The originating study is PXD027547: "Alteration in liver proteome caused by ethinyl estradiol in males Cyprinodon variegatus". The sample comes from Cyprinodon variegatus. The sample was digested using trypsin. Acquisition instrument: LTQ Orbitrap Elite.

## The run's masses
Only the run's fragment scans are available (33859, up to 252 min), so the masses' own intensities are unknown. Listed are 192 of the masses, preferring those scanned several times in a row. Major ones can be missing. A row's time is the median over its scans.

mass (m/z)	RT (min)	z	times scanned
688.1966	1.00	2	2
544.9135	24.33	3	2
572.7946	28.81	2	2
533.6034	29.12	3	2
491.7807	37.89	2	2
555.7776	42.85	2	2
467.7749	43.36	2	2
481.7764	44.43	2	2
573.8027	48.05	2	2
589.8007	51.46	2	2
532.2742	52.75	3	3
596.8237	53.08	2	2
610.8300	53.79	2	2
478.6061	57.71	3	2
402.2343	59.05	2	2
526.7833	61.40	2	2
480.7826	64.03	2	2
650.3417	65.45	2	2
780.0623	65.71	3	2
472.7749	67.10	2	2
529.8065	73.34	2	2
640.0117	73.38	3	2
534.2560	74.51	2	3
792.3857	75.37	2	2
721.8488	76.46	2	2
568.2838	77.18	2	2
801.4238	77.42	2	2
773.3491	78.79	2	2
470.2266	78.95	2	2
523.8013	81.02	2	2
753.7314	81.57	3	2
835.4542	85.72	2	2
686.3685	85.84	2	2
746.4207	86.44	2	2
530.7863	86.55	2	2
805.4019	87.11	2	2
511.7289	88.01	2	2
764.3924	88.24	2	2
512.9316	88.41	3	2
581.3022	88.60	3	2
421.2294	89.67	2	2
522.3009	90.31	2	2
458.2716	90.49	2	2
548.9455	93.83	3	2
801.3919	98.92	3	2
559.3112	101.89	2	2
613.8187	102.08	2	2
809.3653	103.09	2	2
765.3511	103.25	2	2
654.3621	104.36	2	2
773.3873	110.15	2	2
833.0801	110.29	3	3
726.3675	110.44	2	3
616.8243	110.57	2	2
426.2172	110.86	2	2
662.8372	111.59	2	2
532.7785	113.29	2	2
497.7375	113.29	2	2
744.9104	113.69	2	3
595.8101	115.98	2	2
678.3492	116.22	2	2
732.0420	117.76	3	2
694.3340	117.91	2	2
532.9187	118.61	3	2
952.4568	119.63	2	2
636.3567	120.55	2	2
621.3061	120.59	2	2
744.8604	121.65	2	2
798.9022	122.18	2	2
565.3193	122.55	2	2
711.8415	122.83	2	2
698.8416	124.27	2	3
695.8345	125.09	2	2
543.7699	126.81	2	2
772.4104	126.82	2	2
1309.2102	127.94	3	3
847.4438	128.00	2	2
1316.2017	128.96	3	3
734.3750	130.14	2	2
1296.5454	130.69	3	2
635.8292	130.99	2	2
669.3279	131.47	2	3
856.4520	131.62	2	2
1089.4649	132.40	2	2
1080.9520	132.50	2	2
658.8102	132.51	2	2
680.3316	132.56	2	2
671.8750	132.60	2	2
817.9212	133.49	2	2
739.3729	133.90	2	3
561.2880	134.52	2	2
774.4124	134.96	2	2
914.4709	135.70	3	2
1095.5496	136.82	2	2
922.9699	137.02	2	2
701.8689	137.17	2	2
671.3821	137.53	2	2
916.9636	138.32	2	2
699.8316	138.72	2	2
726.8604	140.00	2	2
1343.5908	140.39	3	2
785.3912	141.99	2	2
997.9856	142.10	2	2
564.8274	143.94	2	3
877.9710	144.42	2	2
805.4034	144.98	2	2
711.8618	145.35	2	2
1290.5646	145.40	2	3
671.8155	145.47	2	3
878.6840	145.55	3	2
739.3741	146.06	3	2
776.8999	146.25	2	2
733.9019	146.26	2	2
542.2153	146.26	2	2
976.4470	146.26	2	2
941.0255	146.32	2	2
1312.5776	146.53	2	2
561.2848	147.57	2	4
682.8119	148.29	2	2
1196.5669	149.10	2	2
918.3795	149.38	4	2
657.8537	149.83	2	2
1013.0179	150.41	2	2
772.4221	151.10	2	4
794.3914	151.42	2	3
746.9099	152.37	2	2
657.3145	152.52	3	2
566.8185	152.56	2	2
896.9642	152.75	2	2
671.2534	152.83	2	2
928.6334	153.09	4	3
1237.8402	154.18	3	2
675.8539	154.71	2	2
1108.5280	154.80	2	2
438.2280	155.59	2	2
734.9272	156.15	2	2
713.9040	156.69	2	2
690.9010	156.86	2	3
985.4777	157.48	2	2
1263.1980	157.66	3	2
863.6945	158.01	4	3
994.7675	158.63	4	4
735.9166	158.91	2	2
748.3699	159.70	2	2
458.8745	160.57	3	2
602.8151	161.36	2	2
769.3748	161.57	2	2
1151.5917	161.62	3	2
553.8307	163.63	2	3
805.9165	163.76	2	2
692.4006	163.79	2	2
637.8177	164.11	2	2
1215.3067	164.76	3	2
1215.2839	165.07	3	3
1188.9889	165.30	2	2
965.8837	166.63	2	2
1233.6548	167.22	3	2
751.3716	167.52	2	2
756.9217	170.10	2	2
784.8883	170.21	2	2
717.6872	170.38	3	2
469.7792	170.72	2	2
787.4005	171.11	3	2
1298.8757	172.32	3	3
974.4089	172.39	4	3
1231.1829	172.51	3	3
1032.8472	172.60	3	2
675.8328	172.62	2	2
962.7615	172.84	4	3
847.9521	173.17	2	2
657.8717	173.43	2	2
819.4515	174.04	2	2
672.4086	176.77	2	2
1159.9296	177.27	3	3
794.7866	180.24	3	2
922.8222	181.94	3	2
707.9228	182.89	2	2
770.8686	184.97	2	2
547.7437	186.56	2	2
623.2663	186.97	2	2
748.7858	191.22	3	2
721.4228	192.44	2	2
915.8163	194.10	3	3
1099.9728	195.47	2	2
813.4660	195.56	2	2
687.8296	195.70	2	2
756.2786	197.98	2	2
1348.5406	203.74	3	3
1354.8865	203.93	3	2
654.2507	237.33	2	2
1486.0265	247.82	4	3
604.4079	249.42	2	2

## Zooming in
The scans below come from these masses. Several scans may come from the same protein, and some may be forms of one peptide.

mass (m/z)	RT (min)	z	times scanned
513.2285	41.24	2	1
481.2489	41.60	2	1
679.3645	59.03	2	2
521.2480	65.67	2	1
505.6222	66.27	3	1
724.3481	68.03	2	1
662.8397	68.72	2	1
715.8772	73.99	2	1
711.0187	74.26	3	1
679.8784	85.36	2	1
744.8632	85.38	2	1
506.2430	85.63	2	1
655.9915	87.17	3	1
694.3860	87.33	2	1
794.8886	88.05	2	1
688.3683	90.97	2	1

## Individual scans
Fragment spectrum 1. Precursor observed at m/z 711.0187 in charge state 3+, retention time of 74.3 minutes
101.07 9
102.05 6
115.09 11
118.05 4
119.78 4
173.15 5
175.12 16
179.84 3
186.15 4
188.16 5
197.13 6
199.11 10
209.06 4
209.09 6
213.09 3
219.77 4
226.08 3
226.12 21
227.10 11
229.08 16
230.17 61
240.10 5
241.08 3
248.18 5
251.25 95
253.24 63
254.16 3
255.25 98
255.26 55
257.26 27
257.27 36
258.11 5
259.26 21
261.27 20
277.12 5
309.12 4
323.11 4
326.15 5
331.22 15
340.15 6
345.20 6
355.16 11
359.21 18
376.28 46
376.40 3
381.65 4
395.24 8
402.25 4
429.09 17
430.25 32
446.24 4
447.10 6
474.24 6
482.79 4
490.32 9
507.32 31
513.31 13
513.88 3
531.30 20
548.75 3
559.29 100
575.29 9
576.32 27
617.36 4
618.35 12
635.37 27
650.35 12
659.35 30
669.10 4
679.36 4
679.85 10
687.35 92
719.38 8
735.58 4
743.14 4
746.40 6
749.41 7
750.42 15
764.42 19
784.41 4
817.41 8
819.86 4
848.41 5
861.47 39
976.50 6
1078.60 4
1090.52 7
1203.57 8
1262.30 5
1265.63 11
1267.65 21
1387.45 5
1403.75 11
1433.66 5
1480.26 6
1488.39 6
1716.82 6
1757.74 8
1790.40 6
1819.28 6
Leading candidate: (+229.16)-EAEQPQENDPEQMK(+229.16), almost certain, 99%
Source protein: Eukaryotic translation initiation factor 4 gamma 1 (A0A3Q2DMG8)
Peaks accounted for: 376.28 -> y1 +K(+229.16), 507.32 -> y2 +M, 254.16 -> y2++, 635.37 -> y3 +Q, 764.42 -> y4 +E, 861.47 -> y5 +P, 976.50 -> y6 +D, 359.21 -> b1 +(+229.16)-E, 430.25 -> b2 +A, 559.29 -> b3 +E, 687.35 -> b4 +Q, 784.41 -> b5 +P, 617.36 -> y3-H2O, 618.35 -> y3-NH3, 746.40 -> y4-H2O, 331.22 -> a1, 402.25 -> a2, 531.30 -> a3, 659.35 -> a4, 355.16 -> int(EQP), 101.07 -> imm. Q, 102.05 -> imm. E, 230.17 -> whole tag

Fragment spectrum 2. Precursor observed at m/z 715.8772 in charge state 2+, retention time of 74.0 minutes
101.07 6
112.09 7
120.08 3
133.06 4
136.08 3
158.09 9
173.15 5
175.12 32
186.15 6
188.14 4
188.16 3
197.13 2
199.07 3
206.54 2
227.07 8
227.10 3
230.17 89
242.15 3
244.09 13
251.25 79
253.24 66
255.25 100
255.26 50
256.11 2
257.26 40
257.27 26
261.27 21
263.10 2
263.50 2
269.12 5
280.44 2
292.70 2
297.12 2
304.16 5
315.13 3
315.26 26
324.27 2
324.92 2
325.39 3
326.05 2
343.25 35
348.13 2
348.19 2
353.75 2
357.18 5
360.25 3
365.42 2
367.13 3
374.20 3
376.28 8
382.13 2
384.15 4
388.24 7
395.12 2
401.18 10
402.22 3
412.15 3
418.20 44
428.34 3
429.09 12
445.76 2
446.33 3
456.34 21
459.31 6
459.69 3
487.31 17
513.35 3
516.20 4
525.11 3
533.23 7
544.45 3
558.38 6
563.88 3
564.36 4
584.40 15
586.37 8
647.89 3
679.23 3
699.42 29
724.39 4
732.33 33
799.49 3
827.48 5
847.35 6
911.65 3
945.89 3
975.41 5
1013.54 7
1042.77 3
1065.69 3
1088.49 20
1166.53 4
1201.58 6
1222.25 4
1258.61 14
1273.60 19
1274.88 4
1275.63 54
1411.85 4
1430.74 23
Leading candidate: (+229.16)-LLQDQADNER, almost certain, 99%
Source protein: Eukaryotic translation initiation factor 4 gamma 1 (A0A3Q2DMG8)
Peaks accounted for: 175.12 -> y1 +R, 304.16 -> y2 +E, 418.20 -> y3 +N, 533.23 -> y4 +D, 732.33 -> y6 +QA, 847.35 -> y7 +D, 975.41 -> y8 +Q, 1088.49 -> y9 +L, 343.25 -> b1 +(+229.16)-L, 456.34 -> b2 +L, 584.40 -> b3 +Q, 699.42 -> b4 +D, 827.48 -> b5 +Q, 1013.54 -> b7 +AD, 158.09 -> y1-NH3, 401.18 -> y3-NH3, 516.20 -> y4-NH3, 315.26 -> a1, 428.34 -> a2, 799.49 -> a5, 1430.74 -> parent, 315.13 -> int(DQA), 357.18 -> int(LQD), 101.07 -> imm. Q, 112.09 -> imm. R-NH3, 230.17 -> whole tag

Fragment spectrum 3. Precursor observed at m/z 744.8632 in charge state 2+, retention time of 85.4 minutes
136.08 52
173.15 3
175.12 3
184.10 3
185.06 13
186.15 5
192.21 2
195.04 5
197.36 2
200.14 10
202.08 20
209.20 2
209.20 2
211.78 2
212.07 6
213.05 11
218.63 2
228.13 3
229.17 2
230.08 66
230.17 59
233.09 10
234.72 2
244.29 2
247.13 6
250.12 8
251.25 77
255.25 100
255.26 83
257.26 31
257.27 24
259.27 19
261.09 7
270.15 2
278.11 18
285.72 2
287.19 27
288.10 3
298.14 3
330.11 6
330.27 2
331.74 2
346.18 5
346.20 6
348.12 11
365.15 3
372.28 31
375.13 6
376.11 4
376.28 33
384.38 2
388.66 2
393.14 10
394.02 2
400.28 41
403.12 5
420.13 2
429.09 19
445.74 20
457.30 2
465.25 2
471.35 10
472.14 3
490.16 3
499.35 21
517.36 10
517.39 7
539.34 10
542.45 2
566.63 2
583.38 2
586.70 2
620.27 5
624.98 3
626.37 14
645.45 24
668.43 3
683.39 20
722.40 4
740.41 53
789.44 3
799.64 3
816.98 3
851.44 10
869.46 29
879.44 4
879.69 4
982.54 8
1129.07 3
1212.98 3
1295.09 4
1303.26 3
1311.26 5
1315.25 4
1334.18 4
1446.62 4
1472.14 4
Leading candidate: DNYNLEGGSYK(+229.16), almost certain, 99%
Source protein: Complement factor H-related protein 5-like (A0A3Q2EAN1)
Peaks accounted for: 376.28 -> y1 +K(+229.16), 539.34 -> y2 +Y, 626.37 -> y3 +S, 683.39 -> y4 +G, 740.41 -> y5 +G, 869.46 -> y6 +E, 982.54 -> y7 +L, 230.08 -> b2 +DN, 393.14 -> b3 +Y, 620.27 -> b5 +NL, 722.40 -> y5-H2O, 851.44 -> y6-H2O, 212.07 -> b2-H2O, 213.05 -> b2-NH3, 375.13 -> b3-H2O, 376.11 -> b3-NH3, 490.16 -> b4-NH3, 202.08 -> a2, 365.15 -> a3, 136.08 -> imm. Y, 230.17 -> whole tag

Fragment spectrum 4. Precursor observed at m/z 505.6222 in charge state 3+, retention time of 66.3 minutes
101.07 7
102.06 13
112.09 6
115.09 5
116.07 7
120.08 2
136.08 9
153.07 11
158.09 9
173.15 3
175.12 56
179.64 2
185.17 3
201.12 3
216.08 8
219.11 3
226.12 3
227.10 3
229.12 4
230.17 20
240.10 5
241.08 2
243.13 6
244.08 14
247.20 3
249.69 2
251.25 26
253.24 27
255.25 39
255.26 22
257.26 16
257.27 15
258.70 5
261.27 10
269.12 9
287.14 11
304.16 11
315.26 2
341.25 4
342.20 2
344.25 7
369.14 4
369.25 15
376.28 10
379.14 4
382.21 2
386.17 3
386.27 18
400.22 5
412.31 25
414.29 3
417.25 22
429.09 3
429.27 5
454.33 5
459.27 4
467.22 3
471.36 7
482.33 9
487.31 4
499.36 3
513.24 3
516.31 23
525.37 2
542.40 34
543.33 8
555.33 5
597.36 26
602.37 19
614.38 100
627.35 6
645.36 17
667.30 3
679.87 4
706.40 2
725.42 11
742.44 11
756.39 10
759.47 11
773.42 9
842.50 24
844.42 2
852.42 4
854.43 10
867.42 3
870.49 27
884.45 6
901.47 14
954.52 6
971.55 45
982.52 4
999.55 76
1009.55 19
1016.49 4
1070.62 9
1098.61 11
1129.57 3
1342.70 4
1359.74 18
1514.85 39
Leading candidate: (+229.16)-RIDQQEVLER, almost certain, 99%
Source protein: Peroxisomal bifunctional enzyme (A0A3Q2CEX9)
Peaks accounted for: 175.12 -> y1 +R, 304.16 -> y2 +E, 417.25 -> y3 +L, 516.31 -> y4 +V, 645.36 -> y5 +E, 773.42 -> y6 +Q, 901.47 -> y7 +Q, 1016.49 -> y8 +D, 1129.57 -> y9 +I, 386.27 -> b1 +(+229.16)-R, 499.36 -> b2 +I, 614.38 -> b3 +D, 742.44 -> b4 +Q, 870.49 -> b5 +Q, 999.55 -> b6 +E, 1098.61 -> b7 +V, 158.09 -> y1-NH3, 287.14 -> y2-NH3, 400.22 -> y3-NH3, 627.35 -> y5-H2O, 756.39 -> y6-NH3, 884.45 -> y7-NH3, 482.33 -> b2-NH3, 597.36 -> b3-NH3, 725.42 -> b4-NH3, 982.52 -> b6-NH3, 471.36 -> a2, 842.50 -> a5, 971.55 -> a6, 1070.62 -> a7, 1514.85 -> parent, 201.12 -> int(ID-CO), 229.12 -> int(ID), 243.13 -> int(LE), 342.20 -> int(EVL), 386.17 -> int(QQE), 101.07 -> imm. Q, 102.06 -> imm. E, 112.09 -> imm. R-NH3, 230.17 -> whole tag

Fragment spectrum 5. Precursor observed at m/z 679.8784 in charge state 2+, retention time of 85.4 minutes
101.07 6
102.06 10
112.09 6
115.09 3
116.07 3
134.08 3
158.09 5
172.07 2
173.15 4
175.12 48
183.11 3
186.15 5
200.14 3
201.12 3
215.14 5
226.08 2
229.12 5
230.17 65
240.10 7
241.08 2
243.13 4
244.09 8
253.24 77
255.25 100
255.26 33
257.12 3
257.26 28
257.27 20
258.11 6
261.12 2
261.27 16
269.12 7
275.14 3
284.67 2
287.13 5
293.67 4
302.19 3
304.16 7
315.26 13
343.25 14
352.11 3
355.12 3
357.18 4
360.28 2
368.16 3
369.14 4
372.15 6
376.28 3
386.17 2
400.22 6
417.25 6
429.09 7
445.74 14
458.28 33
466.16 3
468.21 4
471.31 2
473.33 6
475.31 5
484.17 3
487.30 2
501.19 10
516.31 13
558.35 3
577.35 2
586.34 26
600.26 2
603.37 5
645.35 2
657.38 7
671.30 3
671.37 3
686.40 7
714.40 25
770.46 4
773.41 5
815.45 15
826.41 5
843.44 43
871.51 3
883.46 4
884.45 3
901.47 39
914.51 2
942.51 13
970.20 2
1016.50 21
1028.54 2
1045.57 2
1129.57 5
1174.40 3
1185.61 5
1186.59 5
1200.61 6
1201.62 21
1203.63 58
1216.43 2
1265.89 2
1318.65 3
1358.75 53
Against scan 4, the neutral mass is about 156.10 Da lighter. The peaks in common include scan 4's y1, y2, y3, y4, y5, y6, y7 and y8. Shifted by that mass: that scan's b2 to 343.25 (b1 here), b3 to 458.28 (b2 here), b4 to 586.34 (b3 here), b5 to 714.40 (b4 here), b6 to 843.44 (b5 here).
Leading candidate: (+229.16)-IDQQEVLER, almost certain, 99%
Source protein: Peroxisomal bifunctional enzyme (A0A3Q2CEX9)
Peaks accounted for: 175.12 -> y1 +R, 304.16 -> y2 +E, 417.25 -> y3 +L, 516.31 -> y4 +V, 645.35 -> y5 +E, 773.41 -> y6 +Q, 901.47 -> y7 +Q, 1016.50 -> y8 +D, 343.25 -> b1 +(+229.16)-I, 458.28 -> b2 +D, 586.34 -> b3 +Q, 714.40 -> b4 +Q, 843.44 -> b5 +E, 942.51 -> b6 +V, 158.09 -> y1-NH3, 287.13 -> y2-NH3, 400.22 -> y3-NH3, 883.46 -> y7-H2O, 884.45 -> y7-NH3, 826.41 -> b5-NH3, 315.26 -> a1, 558.35 -> a3, 686.40 -> a4, 815.45 -> a5, 914.51 -> a6, 671.37 -> parent-NH3++, 1358.75 -> parent, 357.18 -> int(QEV), 368.16 -> int(QQE-H2O), 372.15 -> int(DQQ), 386.17 -> int(QQE), 501.19 -> int(DQQE), 101.07 -> imm. Q, 102.06 -> imm. E, 112.09 -> imm. R-NH3, 230.17 -> whole tag

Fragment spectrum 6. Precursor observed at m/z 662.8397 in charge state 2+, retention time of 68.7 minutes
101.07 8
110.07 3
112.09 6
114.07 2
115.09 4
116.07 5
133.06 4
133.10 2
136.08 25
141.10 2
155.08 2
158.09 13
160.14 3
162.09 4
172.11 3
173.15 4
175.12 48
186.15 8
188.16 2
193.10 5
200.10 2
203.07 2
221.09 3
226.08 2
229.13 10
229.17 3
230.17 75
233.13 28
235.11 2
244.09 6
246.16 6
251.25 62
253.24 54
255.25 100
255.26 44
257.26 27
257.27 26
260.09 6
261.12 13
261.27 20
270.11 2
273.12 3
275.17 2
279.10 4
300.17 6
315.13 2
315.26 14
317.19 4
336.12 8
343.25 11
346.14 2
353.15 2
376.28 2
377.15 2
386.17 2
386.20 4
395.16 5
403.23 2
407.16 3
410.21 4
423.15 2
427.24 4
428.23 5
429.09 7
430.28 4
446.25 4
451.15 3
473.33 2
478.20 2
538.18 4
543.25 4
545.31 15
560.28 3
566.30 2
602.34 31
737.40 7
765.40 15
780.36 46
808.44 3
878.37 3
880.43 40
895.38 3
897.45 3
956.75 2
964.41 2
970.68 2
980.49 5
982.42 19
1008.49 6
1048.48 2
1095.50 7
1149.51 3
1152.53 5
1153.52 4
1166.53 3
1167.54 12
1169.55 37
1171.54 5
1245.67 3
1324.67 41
Leading candidate: (+229.16)-ISDGYDQAAR, almost certain, 99%
Source protein: T-complex protein 1 subunit epsilon (A0A3Q2CIH6)
Peaks accounted for: 175.12 -> y1 +R, 246.16 -> y2 +A, 317.19 -> y3 +A, 560.28 -> y5 +DQ, 780.36 -> y7 +GY, 895.38 -> y8 +D, 982.42 -> y9 +S, 343.25 -> b1 +(+229.16)-I, 430.28 -> b2 +S, 545.31 -> b3 +D, 602.34 -> b4 +G, 765.40 -> b5 +Y, 880.43 -> b6 +D, 1008.49 -> b7 +Q, 158.09 -> y1-NH3, 229.13 -> y2-NH3, 300.17 -> y3-NH3, 427.24 -> y4-H2O, 428.23 -> y4-NH3, 543.25 -> y5-NH3, 878.37 -> y8-NH3, 964.41 -> y9-H2O, 315.26 -> a1, 737.40 -> a5, 980.49 -> a7, 1324.67 -> parent, 260.09 -> int(SDG), 315.13 -> int(DQA), 336.12 -> int(DGY), 386.17 -> int(DQAA), 407.16 -> int(YDQ), 423.15 -> int(SDGY), 451.15 -> int(DGYD), 478.20 -> int(YDQA), 101.07 -> imm. Q, 112.09 -> imm. R-NH3, 136.08 -> imm. Y, 230.17 -> whole tag

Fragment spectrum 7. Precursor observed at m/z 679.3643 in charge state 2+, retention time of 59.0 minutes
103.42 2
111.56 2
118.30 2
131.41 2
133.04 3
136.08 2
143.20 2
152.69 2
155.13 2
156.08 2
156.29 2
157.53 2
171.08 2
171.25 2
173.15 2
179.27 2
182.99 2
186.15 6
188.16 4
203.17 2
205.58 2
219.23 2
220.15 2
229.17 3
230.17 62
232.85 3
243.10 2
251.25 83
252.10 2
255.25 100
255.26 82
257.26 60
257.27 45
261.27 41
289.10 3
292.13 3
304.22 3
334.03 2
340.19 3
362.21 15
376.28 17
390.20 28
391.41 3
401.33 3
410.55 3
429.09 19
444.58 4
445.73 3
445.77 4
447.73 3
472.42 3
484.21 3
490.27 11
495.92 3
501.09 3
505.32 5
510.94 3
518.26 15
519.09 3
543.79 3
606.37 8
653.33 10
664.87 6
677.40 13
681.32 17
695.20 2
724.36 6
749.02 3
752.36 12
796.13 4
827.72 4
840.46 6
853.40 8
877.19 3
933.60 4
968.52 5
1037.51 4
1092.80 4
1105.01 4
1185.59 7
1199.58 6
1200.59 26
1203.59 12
Leading candidate: (+229.16)-C(+57.02)QYATEK(+229.16), almost certain, 99%
Source protein: Fructose-bisphosphate aldolase (A0A3Q2GRH8)
Peaks accounted for: 376.28 -> y1 +K(+229.16), 505.32 -> y2 +E, 606.37 -> y3 +T, 677.40 -> y4 +A, 840.46 -> y5 +Y, 968.52 -> y6 +Q, 390.20 -> b1 +(+229.16)-C(+57.02), 518.26 -> b2 +Q, 681.32 -> b3 +Y, 752.36 -> b4 +A, 853.40 -> b5 +T, 362.21 -> a1, 490.27 -> a2, 653.33 -> a3, 724.36 -> a4, 133.04 -> imm. C(cam), 136.08 -> imm. Y, 230.17 -> whole tag

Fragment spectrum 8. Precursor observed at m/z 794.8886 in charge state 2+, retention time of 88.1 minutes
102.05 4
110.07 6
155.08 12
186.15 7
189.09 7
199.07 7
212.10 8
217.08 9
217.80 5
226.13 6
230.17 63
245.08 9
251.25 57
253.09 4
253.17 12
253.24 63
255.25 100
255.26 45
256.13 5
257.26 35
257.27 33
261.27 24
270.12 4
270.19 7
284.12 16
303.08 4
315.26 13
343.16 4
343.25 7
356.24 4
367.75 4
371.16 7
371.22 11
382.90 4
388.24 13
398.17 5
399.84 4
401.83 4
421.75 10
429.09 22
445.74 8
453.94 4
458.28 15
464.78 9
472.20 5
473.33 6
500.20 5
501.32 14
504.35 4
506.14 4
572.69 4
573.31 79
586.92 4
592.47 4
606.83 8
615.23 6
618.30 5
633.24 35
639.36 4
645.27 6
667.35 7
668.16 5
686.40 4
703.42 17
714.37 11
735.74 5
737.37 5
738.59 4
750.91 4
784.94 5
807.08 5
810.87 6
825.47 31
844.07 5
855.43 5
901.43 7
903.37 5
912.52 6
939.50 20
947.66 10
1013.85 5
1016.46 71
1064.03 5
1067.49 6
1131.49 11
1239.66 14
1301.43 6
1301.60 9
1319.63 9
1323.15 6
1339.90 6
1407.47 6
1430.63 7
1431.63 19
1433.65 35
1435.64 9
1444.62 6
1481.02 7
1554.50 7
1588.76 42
Leading candidate: (+229.16)-IDDIRNPGESED, almost certain, 99%
Source protein: T-complex protein 1 subunit epsilon (A0A3Q2CIH6)
Peaks accounted for: 633.24 -> y6, 1016.46 -> y9 +IRN, 1131.49 -> y10 +D, 343.25 -> b1 +(+229.16)-I, 458.28 -> b2 +D, 573.31 -> b3 +D, 686.40 -> b4 +I, 1239.66 -> b9, 245.08 -> y2-H2O, 615.23 -> y6-H2O, 825.47 -> b5-NH3, 939.50 -> b6-NH3, 315.26 -> a1, 1588.76 -> parent, 284.12 -> int(PGE), 371.16 -> int(PGES), 398.17 -> int(NPGE), 500.20 -> int(PGESE), 102.05 -> imm. E, 230.17 -> whole tag

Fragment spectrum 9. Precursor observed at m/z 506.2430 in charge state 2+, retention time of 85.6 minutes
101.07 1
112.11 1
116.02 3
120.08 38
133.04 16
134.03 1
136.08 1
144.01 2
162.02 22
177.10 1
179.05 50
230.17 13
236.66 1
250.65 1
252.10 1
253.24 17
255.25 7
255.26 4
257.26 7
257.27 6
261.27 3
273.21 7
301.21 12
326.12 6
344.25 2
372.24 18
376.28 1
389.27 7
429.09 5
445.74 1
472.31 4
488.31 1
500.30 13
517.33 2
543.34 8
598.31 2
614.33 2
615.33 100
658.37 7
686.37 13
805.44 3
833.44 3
Leading candidate: (+229.16)-AAQDAFC(+57.02), almost certain, 99%
Source protein: Fructose-bisphosphate aldolase (A0A3Q2GRH8)
Peaks accounted for: 179.05 -> y1 +C(+57.02), 326.12 -> y2 +F, 301.21 -> b1 +(+229.16)-A, 372.24 -> b2 +A, 500.30 -> b3 +Q, 615.33 -> b4 +D, 686.37 -> b5 +A, 833.44 -> b6 +F, 598.31 -> b4-NH3, 273.21 -> a1, 344.25 -> a2, 472.31 -> a3, 658.37 -> a5, 805.44 -> a6, 101.07 -> imm. Q, 120.08 -> imm. F, 133.04 -> imm. C(cam), 230.17 -> whole tag

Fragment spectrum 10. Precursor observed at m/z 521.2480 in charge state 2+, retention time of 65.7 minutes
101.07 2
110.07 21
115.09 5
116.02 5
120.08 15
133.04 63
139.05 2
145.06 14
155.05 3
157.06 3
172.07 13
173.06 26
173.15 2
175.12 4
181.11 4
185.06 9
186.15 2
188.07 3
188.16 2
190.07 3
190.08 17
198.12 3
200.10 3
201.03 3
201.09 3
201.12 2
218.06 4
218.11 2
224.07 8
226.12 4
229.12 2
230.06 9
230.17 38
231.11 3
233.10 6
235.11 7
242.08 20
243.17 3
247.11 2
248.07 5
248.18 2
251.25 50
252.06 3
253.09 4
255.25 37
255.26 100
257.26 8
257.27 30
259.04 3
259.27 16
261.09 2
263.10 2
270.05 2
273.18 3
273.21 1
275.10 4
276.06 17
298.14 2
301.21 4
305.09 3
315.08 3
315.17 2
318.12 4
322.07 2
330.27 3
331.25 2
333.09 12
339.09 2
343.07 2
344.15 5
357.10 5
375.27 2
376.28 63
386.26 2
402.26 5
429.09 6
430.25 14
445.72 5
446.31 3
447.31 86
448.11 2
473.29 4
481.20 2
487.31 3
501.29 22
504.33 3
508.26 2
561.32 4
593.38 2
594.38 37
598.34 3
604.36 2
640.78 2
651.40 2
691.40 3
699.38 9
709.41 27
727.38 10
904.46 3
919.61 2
Leading candidate: DGC(+57.02)DFAK(+229.16), highly likely, 95%
Source protein: Fructose-bisphosphate aldolase (A0A3Q2GRH8)
Peaks accounted for: 376.28 -> y1 +K(+229.16), 447.31 -> y2 +A, 594.38 -> y3 +F, 709.41 -> y4 +D, 173.06 -> b2 +DG, 333.09 -> b3 +C(+57.02), 448.11 -> b4 +D, 691.40 -> y4-H2O, 155.05 -> b2-H2O, 315.08 -> b3-H2O, 145.06 -> a2, 305.09 -> a3, 120.08 -> imm. F, 133.04 -> imm. C(cam), 230.17 -> whole tag

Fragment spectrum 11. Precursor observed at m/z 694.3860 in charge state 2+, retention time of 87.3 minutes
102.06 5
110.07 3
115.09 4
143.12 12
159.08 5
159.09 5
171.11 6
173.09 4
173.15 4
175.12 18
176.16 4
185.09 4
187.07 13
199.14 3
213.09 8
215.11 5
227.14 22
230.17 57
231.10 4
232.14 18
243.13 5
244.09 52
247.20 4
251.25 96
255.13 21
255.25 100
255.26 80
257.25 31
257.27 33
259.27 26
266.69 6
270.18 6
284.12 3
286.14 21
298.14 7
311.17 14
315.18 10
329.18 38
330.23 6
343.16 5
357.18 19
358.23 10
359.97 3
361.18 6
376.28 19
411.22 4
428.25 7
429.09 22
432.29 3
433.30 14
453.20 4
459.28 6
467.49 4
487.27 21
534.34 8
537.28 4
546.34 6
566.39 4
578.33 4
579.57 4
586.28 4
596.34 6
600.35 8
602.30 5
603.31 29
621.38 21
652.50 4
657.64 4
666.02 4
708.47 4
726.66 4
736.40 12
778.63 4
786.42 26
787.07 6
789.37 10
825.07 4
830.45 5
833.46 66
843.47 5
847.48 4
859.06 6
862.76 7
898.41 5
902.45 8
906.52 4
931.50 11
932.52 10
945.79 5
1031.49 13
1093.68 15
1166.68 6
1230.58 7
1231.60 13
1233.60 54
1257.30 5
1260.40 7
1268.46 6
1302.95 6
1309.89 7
Leading candidate: ADGLVVPDSTGK(+229.16), almost certain, 99%
Source protein: Peroxisomal bifunctional enzyme (A0A3Q2CEX9)
Peaks accounted for: 376.28 -> y1 +K(+229.16), 433.30 -> y2 +G, 534.34 -> y3 +T, 621.38 -> y4 +S, 736.40 -> y5 +D, 833.46 -> y6 +P, 932.52 -> y7 +V, 187.07 -> b2 +AD, 244.09 -> b3 +G, 357.18 -> b4 +L, 159.08 -> a2, 329.18 -> a4, 230.17 -> whole tag

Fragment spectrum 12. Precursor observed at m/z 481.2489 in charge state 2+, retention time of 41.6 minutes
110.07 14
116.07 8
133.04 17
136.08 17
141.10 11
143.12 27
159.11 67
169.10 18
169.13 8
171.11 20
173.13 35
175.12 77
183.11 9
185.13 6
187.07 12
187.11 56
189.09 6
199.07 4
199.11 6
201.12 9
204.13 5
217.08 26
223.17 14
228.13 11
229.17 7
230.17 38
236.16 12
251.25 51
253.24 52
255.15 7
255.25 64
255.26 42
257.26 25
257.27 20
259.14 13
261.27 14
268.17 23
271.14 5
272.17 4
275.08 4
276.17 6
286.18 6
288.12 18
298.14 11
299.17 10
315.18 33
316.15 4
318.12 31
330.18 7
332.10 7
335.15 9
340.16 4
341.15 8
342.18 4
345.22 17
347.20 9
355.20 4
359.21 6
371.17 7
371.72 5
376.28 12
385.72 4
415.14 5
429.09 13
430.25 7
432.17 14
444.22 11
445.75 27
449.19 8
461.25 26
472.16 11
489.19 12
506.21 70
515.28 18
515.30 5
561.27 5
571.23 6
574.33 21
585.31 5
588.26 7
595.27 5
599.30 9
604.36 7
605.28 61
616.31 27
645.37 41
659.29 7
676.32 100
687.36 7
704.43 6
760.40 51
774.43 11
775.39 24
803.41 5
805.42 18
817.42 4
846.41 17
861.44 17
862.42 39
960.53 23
Leading candidate: VSVAVGNC(+57.02)R, almost certain, 99%
Source protein: Peroxisomal bifunctional enzyme (A0A3Q2CEX9)
Peaks accounted for: 175.12 -> y1 +R, 335.15 -> y2 +C(+57.02), 449.19 -> y3 +N, 506.21 -> y4 +G, 605.28 -> y5 +V, 676.32 -> y6 +A, 775.39 -> y7 +V, 862.42 -> y8 +S, 187.11 -> b2 +VS, 286.18 -> b3 +V, 318.12 -> y2-NH3, 432.17 -> y3-NH3, 489.19 -> y4-NH3, 588.26 -> y5-NH3, 659.29 -> y6-NH3, 169.10 -> b2-H2O, 268.17 -> b3-H2O, 159.11 -> a2, 228.13 -> int(AVG), 271.14 -> int(VGN), 332.10 -> int(GNC(+57.02)), 342.18 -> int(AVGN), 133.04 -> imm. C(cam)

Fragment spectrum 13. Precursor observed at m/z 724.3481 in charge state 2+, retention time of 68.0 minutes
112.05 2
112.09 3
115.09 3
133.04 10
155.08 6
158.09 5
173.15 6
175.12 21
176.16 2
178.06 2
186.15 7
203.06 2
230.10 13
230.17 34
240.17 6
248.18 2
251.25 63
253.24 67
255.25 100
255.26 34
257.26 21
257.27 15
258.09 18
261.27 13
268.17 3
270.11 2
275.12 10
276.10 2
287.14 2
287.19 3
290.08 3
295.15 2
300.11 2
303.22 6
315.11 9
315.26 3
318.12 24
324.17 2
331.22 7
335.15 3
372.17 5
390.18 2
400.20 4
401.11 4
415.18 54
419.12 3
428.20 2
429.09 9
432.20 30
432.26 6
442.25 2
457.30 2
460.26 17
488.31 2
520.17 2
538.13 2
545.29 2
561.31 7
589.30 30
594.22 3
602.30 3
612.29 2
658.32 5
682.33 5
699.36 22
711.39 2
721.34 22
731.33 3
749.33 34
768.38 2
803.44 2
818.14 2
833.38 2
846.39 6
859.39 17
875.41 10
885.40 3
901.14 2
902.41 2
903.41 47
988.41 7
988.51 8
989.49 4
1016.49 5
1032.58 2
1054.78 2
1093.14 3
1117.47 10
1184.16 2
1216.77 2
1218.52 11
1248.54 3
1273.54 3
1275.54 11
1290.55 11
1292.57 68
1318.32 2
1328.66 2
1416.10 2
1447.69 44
Leading candidate: (+229.16)-TEEC(+57.02)PGIPC(+57.02)R, almost certain, 99%
Source protein: Complement factor H-related protein 5-like (A0A3Q2EAN1)
Peaks accounted for: 175.12 -> y1 +R, 335.15 -> y2 +C(+57.02), 432.20 -> y3 +P, 545.29 -> y4 +I, 602.30 -> y5 +G, 699.36 -> y6 +P, 859.39 -> y7 +C(+57.02), 1117.47 -> y9 +EE, 331.22 -> b1 +(+229.16)-T, 460.26 -> b2 +E, 589.30 -> b3 +E, 749.33 -> b4 +C(+57.02), 846.39 -> b5 +P, 903.41 -> b6 +G, 1016.49 -> b7 +I, 158.09 -> y1-NH3, 318.12 -> y2-NH3, 415.18 -> y3-NH3, 682.33 -> y6-NH3, 442.25 -> b2-H2O, 731.33 -> b4-H2O, 885.40 -> b6-H2O, 303.22 -> a1, 432.26 -> a2, 561.31 -> a3, 721.34 -> a4, 875.41 -> a6, 1447.69 -> parent, 268.17 -> int(PGI), 315.11 -> int(C(+57.02)PG), 401.11 -> int(EEC(+57.02)-H2O), 419.12 -> int(EEC(+57.02)), 428.20 -> int(C(+57.02)PGI), 112.09 -> imm. R-NH3, 133.04 -> imm. C(cam), 230.17 -> whole tag

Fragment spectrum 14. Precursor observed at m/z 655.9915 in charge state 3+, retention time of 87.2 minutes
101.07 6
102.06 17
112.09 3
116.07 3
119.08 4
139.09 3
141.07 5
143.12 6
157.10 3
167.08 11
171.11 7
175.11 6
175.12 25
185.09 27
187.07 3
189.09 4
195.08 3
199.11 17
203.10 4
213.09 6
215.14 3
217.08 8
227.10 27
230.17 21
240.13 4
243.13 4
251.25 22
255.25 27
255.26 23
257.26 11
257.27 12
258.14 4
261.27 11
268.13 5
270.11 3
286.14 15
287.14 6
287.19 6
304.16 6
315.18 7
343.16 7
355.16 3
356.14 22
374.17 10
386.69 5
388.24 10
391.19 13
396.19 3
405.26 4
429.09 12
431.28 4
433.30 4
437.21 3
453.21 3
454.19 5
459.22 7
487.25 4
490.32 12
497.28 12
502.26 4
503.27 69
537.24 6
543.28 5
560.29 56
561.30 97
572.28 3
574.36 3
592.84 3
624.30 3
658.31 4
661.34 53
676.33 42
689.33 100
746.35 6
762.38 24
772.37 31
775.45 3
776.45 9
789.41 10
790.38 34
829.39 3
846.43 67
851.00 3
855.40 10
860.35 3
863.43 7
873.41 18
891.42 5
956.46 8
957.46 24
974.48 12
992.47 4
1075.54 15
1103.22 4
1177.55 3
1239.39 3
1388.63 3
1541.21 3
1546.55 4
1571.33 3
Leading candidate: (+229.16)-GTDGETTTQGLDGLSER, almost certain, 99%
Source protein: Fructose-bisphosphate aldolase (A0A3Q2GRH8)
Peaks accounted for: 175.12 -> y1 +R, 304.16 -> y2 +E, 391.19 -> y3 +S, 561.30 -> y5 +GL, 676.33 -> y6 +D, 789.41 -> y7 +L, 846.43 -> y8 +G, 974.48 -> y9 +Q, 1075.54 -> y10 +T, 287.19 -> b1 +(+229.16)-G, 388.24 -> b2 +T, 503.27 -> b3 +D, 560.29 -> b4 +G, 689.33 -> b5 +E, 790.38 -> b6 +T, 891.42 -> b7 +T, 992.47 -> b8 +T, 1177.55 -> b10 +QG, 287.14 -> y2-NH3, 374.17 -> y3-NH3, 487.25 -> y4-NH3, 543.28 -> y5-H2O, 658.31 -> y6-H2O, 957.46 -> y9-NH3, 772.37 -> b6-H2O, 873.41 -> b7-H2O, 1388.63 -> b12-NH3, 661.34 -> a5, 762.38 -> a6, 863.43 -> a7, 143.12 -> int(GL-CO), 171.11 -> int(GL), 175.11 -> int(TT-CO), 185.09 -> int(TT-H2O), 187.07 -> int(GE), 189.09 -> int(TD-CO), 203.10 -> int(TT), 217.08 -> int(TD), 240.13 -> int(GLS-H2O), 258.14 -> int(GLS), 286.14 -> int(GLD), 343.16 -> int(GLDG), 101.07 -> imm. Q, 102.06 -> imm. E, 112.09 -> imm. R-NH3, 230.17 -> whole tag

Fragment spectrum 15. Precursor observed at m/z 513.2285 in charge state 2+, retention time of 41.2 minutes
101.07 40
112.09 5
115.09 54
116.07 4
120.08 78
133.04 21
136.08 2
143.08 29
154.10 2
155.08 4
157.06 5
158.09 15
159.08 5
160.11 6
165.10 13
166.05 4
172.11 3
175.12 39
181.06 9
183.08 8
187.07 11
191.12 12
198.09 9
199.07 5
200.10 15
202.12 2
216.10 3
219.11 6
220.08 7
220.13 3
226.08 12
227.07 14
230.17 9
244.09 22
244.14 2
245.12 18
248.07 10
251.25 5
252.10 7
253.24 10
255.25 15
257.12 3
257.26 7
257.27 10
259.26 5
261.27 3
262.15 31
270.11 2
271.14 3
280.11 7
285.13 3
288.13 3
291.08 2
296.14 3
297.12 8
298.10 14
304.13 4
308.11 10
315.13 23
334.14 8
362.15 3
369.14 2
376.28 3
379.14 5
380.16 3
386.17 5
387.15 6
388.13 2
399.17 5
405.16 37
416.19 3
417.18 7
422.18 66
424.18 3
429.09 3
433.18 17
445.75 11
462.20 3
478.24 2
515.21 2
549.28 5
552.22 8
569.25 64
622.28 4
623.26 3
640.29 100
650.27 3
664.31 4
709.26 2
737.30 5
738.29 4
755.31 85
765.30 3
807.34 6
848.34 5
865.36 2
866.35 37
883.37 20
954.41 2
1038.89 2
Leading candidate: AAQDAFC(+57.02)SR, almost certain, 99%
Source protein: Fructose-bisphosphate aldolase (A0A3Q2GRH8)
Peaks accounted for: 175.12 -> y1 +R, 262.15 -> y2 +S, 422.18 -> y3 +C(+57.02), 569.25 -> y4 +F, 285.13 -> y4++, 640.29 -> y5 +A, 755.31 -> y6 +D, 883.37 -> y7 +Q, 954.41 -> y8 +A, 143.08 -> b2 +AA, 271.14 -> b3 +Q, 386.17 -> b4 +D, 158.09 -> y1-NH3, 244.14 -> y2-H2O, 245.12 -> y2-NH3, 405.16 -> y3-NH3, 552.22 -> y4-NH3, 622.28 -> y5-H2O, 623.26 -> y5-NH3, 737.30 -> y6-H2O, 738.29 -> y6-NH3, 865.36 -> y7-H2O, 866.35 -> y7-NH3, 433.18 -> y7-H2O++, 369.14 -> b4-NH3, 115.09 -> a2, 159.08 -> int(DA-CO), 172.11 -> int(AQ-CO), 187.07 -> int(DA), 191.12 -> int(AF-CO), 200.10 -> int(AQ), 216.10 -> int(QD-CO), 219.11 -> int(AF), 220.08 -> int(C(+57.02)S-CO), 244.09 -> int(QD), 248.07 -> int(C(+57.02)S), 280.11 -> int(FC(+57.02)-CO), 308.11 -> int(FC(+57.02)), 315.13 -> int(AQD), 334.14 -> int(DAF), 379.14 -> int(AFC(+57.02)), 462.20 -> int(QDAF), 101.07 -> imm. Q, 112.09 -> imm. R-NH3, 120.08 -> imm. F, 133.04 -> imm. C(cam)

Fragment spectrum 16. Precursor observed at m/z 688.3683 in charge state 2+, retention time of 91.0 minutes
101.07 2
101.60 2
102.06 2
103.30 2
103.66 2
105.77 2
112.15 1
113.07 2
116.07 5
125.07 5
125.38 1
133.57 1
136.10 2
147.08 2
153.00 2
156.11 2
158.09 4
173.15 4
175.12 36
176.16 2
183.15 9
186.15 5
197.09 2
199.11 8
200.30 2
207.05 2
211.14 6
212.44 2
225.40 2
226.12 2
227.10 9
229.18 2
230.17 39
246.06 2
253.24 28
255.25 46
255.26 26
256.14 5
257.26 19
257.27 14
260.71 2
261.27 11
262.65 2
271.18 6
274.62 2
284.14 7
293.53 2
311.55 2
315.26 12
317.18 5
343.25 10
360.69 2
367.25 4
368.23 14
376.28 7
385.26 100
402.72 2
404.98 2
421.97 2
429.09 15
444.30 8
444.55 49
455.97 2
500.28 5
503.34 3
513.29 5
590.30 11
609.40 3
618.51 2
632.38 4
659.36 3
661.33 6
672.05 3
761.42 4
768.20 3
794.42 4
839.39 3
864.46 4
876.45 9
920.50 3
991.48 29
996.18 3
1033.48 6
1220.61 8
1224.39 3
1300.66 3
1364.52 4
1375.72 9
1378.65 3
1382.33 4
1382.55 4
Leading candidate: (+229.16)-LTSTEDDPLR, almost certain, 99%
Source protein: dipeptidyl-peptidase IV (A0A3Q2GMY3)
Peaks accounted for: 175.12 -> y1 +R, 385.26 -> y3 +PL, 500.28 -> y4 +D, 1033.48 -> y9, 343.25 -> b1 +(+229.16)-L, 444.30 -> b2 +T, 632.38 -> b4 +ST, 761.42 -> b5 +E, 876.45 -> b6 +D, 991.48 -> b7 +D, 158.09 -> y1-NH3, 271.18 -> y2-NH3, 367.25 -> y3-H2O, 368.23 -> y3-NH3, 315.26 -> a1, 503.34 -> a3, 1375.72 -> parent, 102.06 -> imm. E, 230.17 -> whole tag

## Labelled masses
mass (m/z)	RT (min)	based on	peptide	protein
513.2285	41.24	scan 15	AAQDAFC(+57.02)SR	Fructose-bisphosphate aldolase (A0A3Q2GRH8)
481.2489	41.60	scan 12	VSVAVGNC(+57.02)R	Peroxisomal bifunctional enzyme (A0A3Q2CEX9)
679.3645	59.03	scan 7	(+229.16)-C(+57.02)QYATEK(+229.16)	Fructose-bisphosphate aldolase (A0A3Q2GRH8)
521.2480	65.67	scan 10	DGC(+57.02)DFAK(+229.16)	Fructose-bisphosphate aldolase (A0A3Q2GRH8)
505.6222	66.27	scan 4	(+229.16)-RIDQQEVLER	Peroxisomal bifunctional enzyme (A0A3Q2CEX9)
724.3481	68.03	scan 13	(+229.16)-TEEC(+57.02)PGIPC(+57.02)R	Complement factor H-related protein 5-like (A0A3Q2EAN1)
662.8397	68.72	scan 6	(+229.16)-ISDGYDQAAR	T-complex protein 1 subunit epsilon (A0A3Q2CIH6)
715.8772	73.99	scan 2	(+229.16)-LLQDQADNER	Eukaryotic translation initiation factor 4 gamma 1 (A0A3Q2DMG8)
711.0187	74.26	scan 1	(+229.16)-EAEQPQENDPEQMK(+229.16)	Eukaryotic translation initiation factor 4 gamma 1 (A0A3Q2DMG8)
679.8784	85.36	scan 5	(+229.16)-IDQQEVLER	Peroxisomal bifunctional enzyme (A0A3Q2CEX9)
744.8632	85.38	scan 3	DNYNLEGGSYK(+229.16)	Complement factor H-related protein 5-like (A0A3Q2EAN1)
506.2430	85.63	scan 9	(+229.16)-AAQDAFC(+57.02)	Fructose-bisphosphate aldolase (A0A3Q2GRH8)
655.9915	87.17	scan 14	(+229.16)-GTDGETTTQGLDGLSER	Fructose-bisphosphate aldolase (A0A3Q2GRH8)
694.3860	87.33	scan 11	ADGLVVPDSTGK(+229.16)	Peroxisomal bifunctional enzyme (A0A3Q2CEX9)
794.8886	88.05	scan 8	(+229.16)-IDDIRNPGESED	T-complex protein 1 subunit epsilon (A0A3Q2CIH6)
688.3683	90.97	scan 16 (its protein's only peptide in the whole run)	(+229.16)-LTSTEDDPLR	dipeptidyl-peptidase IV (A0A3Q2GMY3) (rests on one peptide)

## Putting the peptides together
- Scans 1 and 2: 2 peptides of Eukaryotic translation initiation factor 4 gamma 1 (A0A3Q2DMG8). These scans cover residues 625-638 and 1339-1348 of its 1488 residues.
- Scans 3 and 13: 2 peptides of Complement factor H-related protein 5-like (A0A3Q2EAN1). These scans cover residues 595-604 and 692-702 of its 834 residues.
- Scans 4, 5, 11 and 12: 4 peptides of Peroxisomal bifunctional enzyme (A0A3Q2CEX9). These scans cover residues 480-488, 547-558 and 623-632 of its 733 residues.
- Scans 6 and 8: 2 peptides of T-complex protein 1 subunit epsilon (A0A3Q2CIH6). These scans cover residues 133-142 and 530-541 of its 541 residues.
- Scans 7, 9, 10, 14 and 15: 5 peptides of Fructose-bisphosphate aldolase (A0A3Q2GRH8). These scans cover residues 118-134, 141-147, 202-208 and 323-331 of its 364 residues.